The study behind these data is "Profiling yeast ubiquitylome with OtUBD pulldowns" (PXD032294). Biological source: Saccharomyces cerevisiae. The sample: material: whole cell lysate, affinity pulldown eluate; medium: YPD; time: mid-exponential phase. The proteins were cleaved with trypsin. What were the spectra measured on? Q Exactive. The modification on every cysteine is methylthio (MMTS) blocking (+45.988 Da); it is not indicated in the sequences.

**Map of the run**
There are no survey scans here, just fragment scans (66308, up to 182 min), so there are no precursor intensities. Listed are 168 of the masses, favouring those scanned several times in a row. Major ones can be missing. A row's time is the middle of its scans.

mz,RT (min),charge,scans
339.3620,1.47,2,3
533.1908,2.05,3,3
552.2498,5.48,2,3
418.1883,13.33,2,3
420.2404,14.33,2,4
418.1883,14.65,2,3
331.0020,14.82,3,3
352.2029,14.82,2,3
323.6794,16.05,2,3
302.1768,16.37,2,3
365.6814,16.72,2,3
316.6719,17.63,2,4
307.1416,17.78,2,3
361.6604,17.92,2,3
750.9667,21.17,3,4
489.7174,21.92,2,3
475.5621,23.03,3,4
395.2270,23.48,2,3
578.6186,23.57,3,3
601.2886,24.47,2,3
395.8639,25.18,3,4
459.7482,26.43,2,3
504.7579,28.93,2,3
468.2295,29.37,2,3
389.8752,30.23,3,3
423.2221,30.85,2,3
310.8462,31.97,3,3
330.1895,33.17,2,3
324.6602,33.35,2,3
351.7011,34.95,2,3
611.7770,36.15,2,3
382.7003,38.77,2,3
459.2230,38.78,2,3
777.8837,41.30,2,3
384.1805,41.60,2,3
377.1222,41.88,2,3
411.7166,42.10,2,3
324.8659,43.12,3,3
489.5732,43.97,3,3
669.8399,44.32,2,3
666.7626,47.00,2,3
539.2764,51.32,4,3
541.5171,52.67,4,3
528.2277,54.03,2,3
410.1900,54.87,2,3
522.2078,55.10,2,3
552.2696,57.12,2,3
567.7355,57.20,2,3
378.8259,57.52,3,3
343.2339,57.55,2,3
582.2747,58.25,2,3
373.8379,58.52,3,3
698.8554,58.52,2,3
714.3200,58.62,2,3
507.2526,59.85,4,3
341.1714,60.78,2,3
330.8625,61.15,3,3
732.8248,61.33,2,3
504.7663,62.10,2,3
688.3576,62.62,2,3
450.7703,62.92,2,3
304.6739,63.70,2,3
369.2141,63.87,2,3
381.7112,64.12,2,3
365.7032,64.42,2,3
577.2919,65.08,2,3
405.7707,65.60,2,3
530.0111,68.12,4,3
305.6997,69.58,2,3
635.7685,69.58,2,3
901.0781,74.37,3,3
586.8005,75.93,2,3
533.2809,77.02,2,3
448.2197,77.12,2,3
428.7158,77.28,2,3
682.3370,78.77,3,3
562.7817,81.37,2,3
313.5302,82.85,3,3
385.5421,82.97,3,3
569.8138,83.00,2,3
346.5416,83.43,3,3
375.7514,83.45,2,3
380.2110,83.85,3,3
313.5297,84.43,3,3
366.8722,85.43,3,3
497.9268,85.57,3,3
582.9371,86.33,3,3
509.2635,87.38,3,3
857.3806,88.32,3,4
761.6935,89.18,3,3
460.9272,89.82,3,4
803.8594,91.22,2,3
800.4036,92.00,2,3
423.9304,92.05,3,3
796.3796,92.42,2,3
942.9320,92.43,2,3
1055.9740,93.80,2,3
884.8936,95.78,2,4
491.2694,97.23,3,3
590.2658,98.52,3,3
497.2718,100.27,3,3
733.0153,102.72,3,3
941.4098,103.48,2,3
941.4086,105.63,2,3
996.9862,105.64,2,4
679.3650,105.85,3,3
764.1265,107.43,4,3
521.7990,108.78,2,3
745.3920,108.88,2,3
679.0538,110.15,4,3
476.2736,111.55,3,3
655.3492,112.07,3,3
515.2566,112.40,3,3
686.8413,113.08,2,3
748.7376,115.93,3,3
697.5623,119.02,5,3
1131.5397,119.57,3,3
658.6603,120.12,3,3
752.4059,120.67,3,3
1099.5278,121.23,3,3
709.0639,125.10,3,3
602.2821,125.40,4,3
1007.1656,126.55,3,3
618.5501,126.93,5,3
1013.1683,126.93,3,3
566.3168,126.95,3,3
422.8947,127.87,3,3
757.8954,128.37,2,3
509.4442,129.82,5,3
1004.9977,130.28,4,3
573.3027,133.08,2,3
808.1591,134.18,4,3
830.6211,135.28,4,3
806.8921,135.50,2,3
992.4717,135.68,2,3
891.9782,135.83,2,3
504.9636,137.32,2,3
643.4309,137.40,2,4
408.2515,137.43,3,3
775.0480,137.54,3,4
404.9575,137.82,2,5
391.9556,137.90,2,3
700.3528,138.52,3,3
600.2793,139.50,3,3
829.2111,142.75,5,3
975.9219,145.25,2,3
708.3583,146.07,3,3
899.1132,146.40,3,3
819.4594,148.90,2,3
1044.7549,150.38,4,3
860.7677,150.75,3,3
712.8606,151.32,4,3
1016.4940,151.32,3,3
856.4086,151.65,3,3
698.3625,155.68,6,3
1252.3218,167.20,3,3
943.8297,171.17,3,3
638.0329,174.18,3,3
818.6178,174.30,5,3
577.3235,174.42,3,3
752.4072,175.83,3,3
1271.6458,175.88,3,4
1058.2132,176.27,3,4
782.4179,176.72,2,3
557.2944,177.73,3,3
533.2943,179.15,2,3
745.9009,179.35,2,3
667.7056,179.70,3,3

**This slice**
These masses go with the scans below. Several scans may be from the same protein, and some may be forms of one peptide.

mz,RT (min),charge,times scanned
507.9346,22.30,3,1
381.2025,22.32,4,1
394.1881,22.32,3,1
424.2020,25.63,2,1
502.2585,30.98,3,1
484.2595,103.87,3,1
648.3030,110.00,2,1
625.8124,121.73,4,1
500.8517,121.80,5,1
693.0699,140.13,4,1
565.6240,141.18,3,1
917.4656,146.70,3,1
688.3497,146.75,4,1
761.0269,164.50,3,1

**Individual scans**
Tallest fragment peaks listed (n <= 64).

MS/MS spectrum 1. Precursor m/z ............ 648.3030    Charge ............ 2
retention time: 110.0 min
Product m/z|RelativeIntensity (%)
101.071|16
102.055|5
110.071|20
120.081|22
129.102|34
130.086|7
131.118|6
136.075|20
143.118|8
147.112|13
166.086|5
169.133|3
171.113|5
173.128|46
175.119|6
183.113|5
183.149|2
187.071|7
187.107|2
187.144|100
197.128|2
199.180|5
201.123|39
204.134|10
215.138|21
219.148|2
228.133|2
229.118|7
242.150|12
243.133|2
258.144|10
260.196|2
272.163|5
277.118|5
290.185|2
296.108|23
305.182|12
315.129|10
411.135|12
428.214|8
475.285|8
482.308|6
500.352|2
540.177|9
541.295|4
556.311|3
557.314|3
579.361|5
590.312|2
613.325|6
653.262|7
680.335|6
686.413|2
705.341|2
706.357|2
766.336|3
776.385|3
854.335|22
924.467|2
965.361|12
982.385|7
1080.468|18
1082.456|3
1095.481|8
Fragment ions:
ion	m/z
Imm-Q	101.071
y1-H2O	129.102
y1-NH3	130.086
y1	147.112
a2	173.128
b2-H2O	183.113
y2-NH3	187.107
b2	201.123
y2	204.134
y3	305.182
y5	475.285
y6	590.312
y7	705.341
y8	854.335
y9-NH3	965.361
y9	982.385
y10	1095.481
Top hit: SLLQCDDGITGK
Certainty: 0.99
From: Mitochondrial import inner membrane translocase subunit TIM21 (TIM21, P53220)

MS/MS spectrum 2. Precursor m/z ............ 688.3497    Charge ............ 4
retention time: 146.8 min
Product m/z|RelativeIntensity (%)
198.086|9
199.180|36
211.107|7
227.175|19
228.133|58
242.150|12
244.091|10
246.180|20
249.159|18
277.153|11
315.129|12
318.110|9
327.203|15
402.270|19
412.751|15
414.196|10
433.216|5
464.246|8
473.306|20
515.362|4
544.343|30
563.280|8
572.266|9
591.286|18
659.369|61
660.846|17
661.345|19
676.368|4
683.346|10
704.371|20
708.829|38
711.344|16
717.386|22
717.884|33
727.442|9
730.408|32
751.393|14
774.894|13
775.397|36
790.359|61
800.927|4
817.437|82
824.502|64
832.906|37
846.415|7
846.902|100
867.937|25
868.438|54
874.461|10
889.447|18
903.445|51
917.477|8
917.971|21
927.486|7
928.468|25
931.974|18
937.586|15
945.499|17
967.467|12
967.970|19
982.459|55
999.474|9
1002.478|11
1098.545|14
Fragment ions:
ion	m/z
int. IL-CO	199.180
int. IL	227.175
int. AGV	228.133
int. LQ	242.150
y2	246.180
int. IY-CO	249.159
int. IY	277.153
int. DAAG	315.129
int. AGVV	327.203
y4	402.270
b3	433.216
y10-H2O²⁺	464.246
y5	473.306
y6	544.343
b5	591.286
y7	659.369
b6	704.371
b11²⁺	708.829
y8	730.408
b12²⁺	790.359
y9	817.437
b13²⁺	846.902
b14²⁺	903.445
y10-H2O	927.486
y10-NH3	928.468
y10	945.499
b15²⁺	967.467
b15²⁺ isotope	967.970
b8	982.459
b16-NH3²⁺	1002.478
Top hit: RFEGTIYDYRDYILQSADAAGVVK
Certainty: 0.99
From: Protein GCN20 (GCN20, P43535)

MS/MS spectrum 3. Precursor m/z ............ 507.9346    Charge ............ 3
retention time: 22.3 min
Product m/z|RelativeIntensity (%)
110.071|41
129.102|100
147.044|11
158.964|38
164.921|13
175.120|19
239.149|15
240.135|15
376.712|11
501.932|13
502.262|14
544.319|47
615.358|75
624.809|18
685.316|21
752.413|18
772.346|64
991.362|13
Fragment ions:
ion	m/z
Imm-H	110.071
y1	175.120
b2-H2O	239.149
b2-NH3	240.135
y6²⁺	376.712
precursor-H2O³⁺	501.932
precursor-NH3³⁺	502.262
y4	544.319
y5	615.358
y10-NH3²⁺	624.809
y6	752.413
Top hit: QKQEQQHAQLQR
Certainty: 0.90
From: Epsin-2 (ENT2, Q05785)

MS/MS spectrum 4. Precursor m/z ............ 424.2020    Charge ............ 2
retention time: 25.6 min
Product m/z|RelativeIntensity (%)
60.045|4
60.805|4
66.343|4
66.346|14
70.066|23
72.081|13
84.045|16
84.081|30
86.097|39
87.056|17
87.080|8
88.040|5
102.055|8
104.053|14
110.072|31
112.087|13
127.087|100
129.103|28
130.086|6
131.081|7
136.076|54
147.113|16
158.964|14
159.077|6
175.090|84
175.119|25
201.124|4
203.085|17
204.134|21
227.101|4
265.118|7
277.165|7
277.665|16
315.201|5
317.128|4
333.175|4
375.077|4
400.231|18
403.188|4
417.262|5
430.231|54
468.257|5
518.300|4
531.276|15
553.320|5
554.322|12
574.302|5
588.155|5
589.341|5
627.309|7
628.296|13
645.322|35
Fragment ions:
ion	m/z
Imm-P	70.066
Imm-E-H2O	84.045
Imm-K-NH3	84.081
Imm-N	87.056
Imm-E	102.055
Imm-M	104.053
y1-H2O	129.103
y1-NH3	130.086
y1	147.113
a2	175.090
b2	203.085
y2	204.134
b3	317.128
y3	333.175
y4	430.231
y5	531.276
y6-H2O	627.309
y6-NH3	628.296
y6	645.322
Top hit: AMNTPEGK
Certainty: 0.99
From: Low-affinity glucose transporter HXT1 (HXT1, P32465)

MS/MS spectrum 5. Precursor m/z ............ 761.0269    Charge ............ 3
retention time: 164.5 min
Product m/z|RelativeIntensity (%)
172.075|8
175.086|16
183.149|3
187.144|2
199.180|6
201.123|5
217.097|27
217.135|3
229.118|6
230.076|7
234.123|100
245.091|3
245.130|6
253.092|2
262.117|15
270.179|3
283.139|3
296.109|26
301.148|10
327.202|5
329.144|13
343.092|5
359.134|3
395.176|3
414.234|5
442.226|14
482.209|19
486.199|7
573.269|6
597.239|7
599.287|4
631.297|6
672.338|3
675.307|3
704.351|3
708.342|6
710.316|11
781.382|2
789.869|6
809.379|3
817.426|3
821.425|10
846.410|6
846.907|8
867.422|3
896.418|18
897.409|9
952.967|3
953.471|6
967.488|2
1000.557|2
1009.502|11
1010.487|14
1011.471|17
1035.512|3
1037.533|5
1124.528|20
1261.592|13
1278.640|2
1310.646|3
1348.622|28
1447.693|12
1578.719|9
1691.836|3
Fragment ions:
ion	m/z
int. IS	201.123
int. LM-CO	217.135
int. DI	229.118
int. N[Deamidated]GG	230.076
a2	234.123
b2-NH3	245.091
int. LM	245.130
int. HD	253.092
b2	262.117
int. GVL	270.179
y2	296.109
int. GGVL	327.202
int. N[Deamidated]GGV	329.144
b3-H2O	359.134
y3	395.176
y4	482.209
y5	597.239
y11²⁺	631.297
y6	710.316
y14²⁺	789.869
y7	809.379
y15²⁺	846.410
y15²⁺ isotope	846.907
y8	896.418
y18²⁺	952.967
y18²⁺ isotope	953.471
y9	1009.502
y19²⁺	1010.487
y10	1124.528
y11	1261.592
y12	1348.622
y13	1447.693
y14	1578.719
Top hit: NFN[Deamidated]GGVLMVSHDISVIDSVCK
Certainty: 0.90
From: Protein GCN20 (GCN20, P43535)

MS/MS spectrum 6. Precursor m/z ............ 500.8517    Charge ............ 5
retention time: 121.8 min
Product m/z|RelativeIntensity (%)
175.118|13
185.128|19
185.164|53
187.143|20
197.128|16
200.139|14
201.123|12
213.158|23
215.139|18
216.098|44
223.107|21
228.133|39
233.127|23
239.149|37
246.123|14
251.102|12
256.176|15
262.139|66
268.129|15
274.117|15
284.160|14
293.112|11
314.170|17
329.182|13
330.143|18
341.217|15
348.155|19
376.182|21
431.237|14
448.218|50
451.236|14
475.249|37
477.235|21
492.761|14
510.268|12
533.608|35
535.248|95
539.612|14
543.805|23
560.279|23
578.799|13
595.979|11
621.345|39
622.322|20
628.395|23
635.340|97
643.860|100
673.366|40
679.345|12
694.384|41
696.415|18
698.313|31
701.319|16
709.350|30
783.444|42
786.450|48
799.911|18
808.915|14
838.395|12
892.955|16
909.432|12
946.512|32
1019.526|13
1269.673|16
Fragment ions:
ion	m/z
y3-NH3²⁺	216.098
b2-NH3	239.149
b2	256.176
y2	262.139
y4²⁺	268.129
int. PYS-H2O	330.143
int. PYS	348.155
y3	448.218
b8²⁺	510.268
y4	535.248
b13³⁺	539.612
b5	628.395
b10²⁺	635.340
y5	698.313
b13-H2O²⁺	799.911
b13²⁺	808.915
b15-H2O²⁺	892.955
b8	1019.526
b10	1269.673
Top hit: VRPFKFEDIHPYSVSYSWDK
Certainty: 0.90
From: Heat shock protein homolog SSE1 (SSE1, P32589)
Probable second peptide in the scan: AIEYIAESFVNDK/3 at m/z 500.25, with b2 185.128, b3 314.170, y3 376.182, y4 475.249, b4 477.235, y5 622.322, y6 709.350, y7 838.395, y8 909.432

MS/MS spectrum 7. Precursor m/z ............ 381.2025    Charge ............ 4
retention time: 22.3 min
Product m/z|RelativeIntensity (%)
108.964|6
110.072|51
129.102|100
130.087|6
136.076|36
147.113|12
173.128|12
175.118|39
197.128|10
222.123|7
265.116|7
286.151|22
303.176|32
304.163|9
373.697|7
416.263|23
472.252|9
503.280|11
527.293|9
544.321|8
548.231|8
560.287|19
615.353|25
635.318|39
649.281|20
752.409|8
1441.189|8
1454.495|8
The same neutral mass as scan 3, in a different charge state and at about the same time. Recurring here: scan 3's y1, y4, y5 and y6.
Fragment ions:
ion	m/z
Imm-H	110.072
y1	175.118
y2-NH3	286.151
y2	303.176
y3	416.263
y4-NH3	527.293
y4	544.321
y9-H2O²⁺	560.287
y5	615.353
y6	752.409
Top hit: QKQEQQHAQLQR
Certainty: 0.99
From: Epsin-2 (ENT2, Q05785)

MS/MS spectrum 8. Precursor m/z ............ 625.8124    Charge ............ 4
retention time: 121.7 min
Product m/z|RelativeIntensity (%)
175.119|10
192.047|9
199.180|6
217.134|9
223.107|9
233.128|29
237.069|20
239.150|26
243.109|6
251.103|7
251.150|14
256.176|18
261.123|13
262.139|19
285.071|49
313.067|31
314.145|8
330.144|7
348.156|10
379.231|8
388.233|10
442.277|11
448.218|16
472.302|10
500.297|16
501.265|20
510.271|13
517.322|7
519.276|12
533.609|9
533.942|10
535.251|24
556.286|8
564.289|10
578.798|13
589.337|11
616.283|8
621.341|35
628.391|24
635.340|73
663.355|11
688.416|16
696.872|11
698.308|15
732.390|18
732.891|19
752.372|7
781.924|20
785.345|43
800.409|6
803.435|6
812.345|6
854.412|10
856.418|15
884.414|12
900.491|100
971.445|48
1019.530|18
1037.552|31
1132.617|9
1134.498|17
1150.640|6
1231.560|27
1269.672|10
Same neutral mass as scan 6, in a different charge state and at about the same time. Recurring here: that scan's b8, b8²⁺, b10, b10²⁺, y2, y3, y4 and y5.
Fragment ions:
ion	m/z
int. YS-CO	223.107
int. PY-CO	233.128
b2-NH3	239.150
int. YS	251.103
int. IH	251.150
b2	256.176
int. PY	261.123
y2	262.139
int. PYS-H2O	330.144
int. PYS	348.156
b6-H2O²⁺	379.231
b6²⁺	388.233
y3	448.218
a4	472.302
b4	500.297
b8-H2O²⁺	501.265
b8²⁺	510.271
y4	535.251
y10²⁺	616.283
b5	628.391
b10²⁺	635.340
y5	698.308
y6	785.345
y7	884.414
y8	971.445
b8	1019.530
b9	1132.617
y9	1134.498
y10	1231.560
b10	1269.672
Top hit: VRPFKFEDIHPYSVSYSWDK
Certainty: 0.99
From: Heat shock protein homolog SSE1 (SSE1, P32589)

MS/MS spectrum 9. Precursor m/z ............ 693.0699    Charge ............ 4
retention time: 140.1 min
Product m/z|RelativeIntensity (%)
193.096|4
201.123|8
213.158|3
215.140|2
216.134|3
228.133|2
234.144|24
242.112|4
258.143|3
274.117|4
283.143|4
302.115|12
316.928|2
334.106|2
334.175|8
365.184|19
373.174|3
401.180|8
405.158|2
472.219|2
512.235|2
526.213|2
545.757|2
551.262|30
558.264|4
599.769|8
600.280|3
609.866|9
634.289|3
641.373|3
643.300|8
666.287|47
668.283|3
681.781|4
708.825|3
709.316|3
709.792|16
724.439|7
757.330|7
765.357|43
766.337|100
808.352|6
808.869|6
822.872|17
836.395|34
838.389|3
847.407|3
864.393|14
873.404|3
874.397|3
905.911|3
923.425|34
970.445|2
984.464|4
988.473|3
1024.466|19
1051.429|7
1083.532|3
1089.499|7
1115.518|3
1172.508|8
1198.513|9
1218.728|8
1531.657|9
Fragment ions:
ion	m/z
int. LT	215.140
y2-H2O	216.134
y2	234.144
int. SAV	258.143
int. DSM	334.106
b3	334.175
y3	365.184
int. VDW	401.180
int. WMS	405.158
int. AVDW	472.219
y4	551.262
b11-H2O²⁺	634.289
b11²⁺	643.300
y5	666.287
b12²⁺	708.825
b13-H2O²⁺	757.330
y6	765.357
b13²⁺	766.337
b14²⁺	822.872
y7	836.395
b7	847.407
b15-H2O²⁺	864.393
b15²⁺	873.404
y8	923.425
b8	984.464
y9	1024.466
b9	1083.532
b13	1531.657
Top hit: IGYFTQHHVDSMDLTTSAVDWMSK
Certainty: 0.99
From: Protein GCN20 (GCN20, P43535)

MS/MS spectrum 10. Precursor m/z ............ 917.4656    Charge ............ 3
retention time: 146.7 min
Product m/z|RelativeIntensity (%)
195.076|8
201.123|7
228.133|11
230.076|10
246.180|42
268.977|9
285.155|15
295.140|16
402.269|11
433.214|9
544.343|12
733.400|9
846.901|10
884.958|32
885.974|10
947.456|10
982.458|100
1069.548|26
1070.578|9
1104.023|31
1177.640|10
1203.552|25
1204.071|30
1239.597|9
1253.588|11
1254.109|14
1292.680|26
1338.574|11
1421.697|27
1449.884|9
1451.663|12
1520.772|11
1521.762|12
Same neutral mass as scan 2, in a different charge state and at about the same time. Shared peaks include scan 2's b3, b8, b13²⁺, y2, y4 and y6.
Fragment ions:
ion	m/z
int. AGV	228.133
y2	246.180
y4	402.269
b3	433.214
y6	544.343
b13²⁺	846.901
y16²⁺	884.958
b8	982.458
b18²⁺	1104.023
b21²⁺	1203.552
Top hit: RFEGTIYDYRDYILQSADAAGVVK
Certainty: 0.90
From: Protein GCN20 (GCN20, P43535)

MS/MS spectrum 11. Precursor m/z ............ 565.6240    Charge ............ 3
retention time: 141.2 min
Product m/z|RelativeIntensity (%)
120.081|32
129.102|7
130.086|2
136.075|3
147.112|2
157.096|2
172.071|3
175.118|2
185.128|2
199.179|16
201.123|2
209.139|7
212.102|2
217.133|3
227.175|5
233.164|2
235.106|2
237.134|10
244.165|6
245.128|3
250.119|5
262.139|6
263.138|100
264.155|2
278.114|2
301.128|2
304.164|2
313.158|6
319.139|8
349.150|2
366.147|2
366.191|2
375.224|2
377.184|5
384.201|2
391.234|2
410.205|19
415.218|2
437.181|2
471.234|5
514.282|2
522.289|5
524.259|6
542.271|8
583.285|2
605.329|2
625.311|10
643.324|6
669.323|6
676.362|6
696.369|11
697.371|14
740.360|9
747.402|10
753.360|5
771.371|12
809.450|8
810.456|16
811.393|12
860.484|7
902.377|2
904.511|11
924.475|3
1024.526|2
Fragment ions:
ion	m/z
Imm-F	120.081
y1-H2O	129.102
y1-NH3	130.086
y1	147.112
a2	209.139
b2	237.134
y2	262.139
b6-H2O²⁺	313.158
int. AM[Oxidation]F	366.147
b3-H2O	366.191
y3	375.224
b7-H2O²⁺	377.184
b3	384.201
int. AAM[Oxidation]F	437.181
b4	471.234
y4	522.289
b5-H2O	524.259
b5	542.271
y5-CH4SO	605.329
b6-H2O	625.311
b6	643.324
y5	669.323
y6-CH4SO	676.362
y6	740.360
y7-CH4SO	747.402
b7-H2O	753.360
b7	771.371
y7	811.393
y8-CH4SO	860.484
y8	924.475
Top hit: HVFSATQLAAM[Oxidation]FIDK
Certainty: 0.99
From: Heat shock protein homolog SSE1 (SSE1, P32589)

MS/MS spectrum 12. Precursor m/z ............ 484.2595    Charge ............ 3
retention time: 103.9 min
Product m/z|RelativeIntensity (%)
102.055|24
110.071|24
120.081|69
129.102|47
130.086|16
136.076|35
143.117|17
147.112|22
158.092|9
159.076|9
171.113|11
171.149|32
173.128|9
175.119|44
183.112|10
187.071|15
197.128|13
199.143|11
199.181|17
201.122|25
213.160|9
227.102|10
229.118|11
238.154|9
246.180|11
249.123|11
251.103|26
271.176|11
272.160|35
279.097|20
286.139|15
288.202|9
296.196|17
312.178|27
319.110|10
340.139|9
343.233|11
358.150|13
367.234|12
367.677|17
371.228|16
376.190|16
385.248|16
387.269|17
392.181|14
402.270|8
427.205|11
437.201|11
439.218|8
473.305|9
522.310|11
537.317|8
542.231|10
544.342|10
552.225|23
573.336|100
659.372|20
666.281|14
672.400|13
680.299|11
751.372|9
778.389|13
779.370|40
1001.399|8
Fragment ions:
ion	m/z
y1-H2O	129.102
y1-NH3	130.086
Imm-Y	136.076
y1	147.112
y3²⁺	173.128
y2	246.180
a2	251.103
b2	279.097
y4-NH3	385.248
b3	392.181
y4	402.270
y5	473.305
y6	544.342
y7	659.372
Top hit: DYILQSADAAGVVK isolated at M+1
Certainty: 0.99
From: Protein GCN20 (GCN20, P43535)

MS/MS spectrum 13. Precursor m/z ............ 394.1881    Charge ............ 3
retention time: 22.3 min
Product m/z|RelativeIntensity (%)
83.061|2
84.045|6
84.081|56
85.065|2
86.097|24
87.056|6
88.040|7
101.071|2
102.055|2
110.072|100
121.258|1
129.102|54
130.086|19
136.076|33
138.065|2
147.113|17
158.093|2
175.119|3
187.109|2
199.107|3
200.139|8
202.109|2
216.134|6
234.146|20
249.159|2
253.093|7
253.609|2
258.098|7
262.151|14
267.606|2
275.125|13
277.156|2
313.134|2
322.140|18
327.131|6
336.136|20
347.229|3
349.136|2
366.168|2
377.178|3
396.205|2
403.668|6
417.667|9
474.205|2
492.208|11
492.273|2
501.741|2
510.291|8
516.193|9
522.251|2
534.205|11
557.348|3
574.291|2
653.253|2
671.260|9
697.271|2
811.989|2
Fragment ions:
ion	m/z
Imm-K-NH3	84.081
Imm-L/I	86.097
Imm-D	88.040
Imm-H	110.072
y1-H2O	129.102
y1-NH3	130.086
Imm-Y	136.076
b2²⁺	138.065
y1	147.113
y2-H2O	216.134
y2	234.146
int. YL-CO	249.159
int. HD	253.093
b5²⁺	267.606
b2	275.125
int. YL	277.156
b6-H2O²⁺	327.131
b6²⁺	336.136
y3	347.229
y7²⁺	396.205
b7²⁺	417.667
b8²⁺	474.205
y4	510.291
b5-H2O	516.193
y9²⁺	522.251
b5	534.205
b6-H2O	653.253
b6	671.260
Top hit: HHDGSHYLSK
Certainty: 0.99
From: Low-affinity glucose transporter HXT1 (HXT1, P32465)

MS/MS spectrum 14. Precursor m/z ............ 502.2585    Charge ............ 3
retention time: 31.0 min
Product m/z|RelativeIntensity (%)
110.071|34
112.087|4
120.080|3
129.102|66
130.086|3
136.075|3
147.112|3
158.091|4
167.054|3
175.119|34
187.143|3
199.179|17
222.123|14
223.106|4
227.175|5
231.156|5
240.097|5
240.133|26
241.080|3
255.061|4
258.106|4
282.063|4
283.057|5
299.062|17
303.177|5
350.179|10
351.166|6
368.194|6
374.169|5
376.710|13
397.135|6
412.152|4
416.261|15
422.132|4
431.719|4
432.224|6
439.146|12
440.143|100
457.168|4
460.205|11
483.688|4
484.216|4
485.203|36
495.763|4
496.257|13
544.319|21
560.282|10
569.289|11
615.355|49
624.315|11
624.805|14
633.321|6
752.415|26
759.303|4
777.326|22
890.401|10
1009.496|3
Compared with scan 7, the neutral mass is about 17.03 Da lighter. Recurring here: that scan's y1, y2, y3, y4, y5 and y6.
Fragment ions:
ion	m/z
Imm-H	110.071
Imm-R-NH3	112.087
y1-NH3	158.091
y1	175.119
b2-H2O	222.123
b2-NH3	223.106
int. QE-H2O	240.097
b2	240.133
int. QE	258.106
y2	303.177
b3-H2O	350.179
b3-NH3	351.166
b3	368.194
y6²⁺	376.710
y3	416.261
y7-NH3²⁺	432.224
precursor-H2O³⁺	496.257
y4	544.319
y9-H2O²⁺	560.282
y9²⁺	569.289
y5	615.355
y10-H2O²⁺	624.315
y10-NH3²⁺	624.805
y10²⁺	633.321
y6	752.415
b7	890.401
Top hit: [Gln->pyro-Glu]-QKQEQQHAQLQR
Certainty: 0.99
From: Epsin-2 (ENT2, Q05785)

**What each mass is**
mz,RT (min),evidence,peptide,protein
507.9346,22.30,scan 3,QKQEQQHAQLQR,ENT2
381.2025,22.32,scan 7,QKQEQQHAQLQR,ENT2
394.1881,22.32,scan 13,HHDGSHYLSK,HXT1
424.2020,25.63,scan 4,AMNTPEGK,HXT1
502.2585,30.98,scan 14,[Gln->pyro-Glu]-QKQEQQHAQLQR,ENT2
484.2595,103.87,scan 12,DYILQSADAAGVVK isolated at M+1,GCN20
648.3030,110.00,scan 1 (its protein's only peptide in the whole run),SLLQCDDGITGK,TIM21 (rests on one peptide)
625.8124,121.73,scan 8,VRPFKFEDIHPYSVSYSWDK,SSE1
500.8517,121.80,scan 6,VRPFKFEDIHPYSVSYSWDK,SSE1
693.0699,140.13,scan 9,IGYFTQHHVDSMDLTTSAVDWMSK,GCN20
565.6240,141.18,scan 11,HVFSATQLAAM[Oxidation]FIDK,SSE1
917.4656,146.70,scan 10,RFEGTIYDYRDYILQSADAAGVVK,GCN20
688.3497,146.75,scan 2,RFEGTIYDYRDYILQSADAAGVVK,GCN20
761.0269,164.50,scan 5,NFN[Deamidated]GGVLMVSHDISVIDSVCK,GCN20

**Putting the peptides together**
- Scans 2, 5, 9, 10 and 12: 4 peptides of Protein GCN20 (GCN20, P43535). These scans cover residues 597-620, 695-715 and 727-750 of its 752 residues.
- Scans 4 and 13: 2 peptides of Low-affinity glucose transporter HXT1 (HXT1, P32465). These scans cover residues 28-35 and 103-112 of its 570 residues.
- Scans 6, 8 and 11: 2 peptides of Heat shock protein homolog SSE1 (SSE1, P32589). These scans cover residues 111-125 and 389-408 of its 693 residues.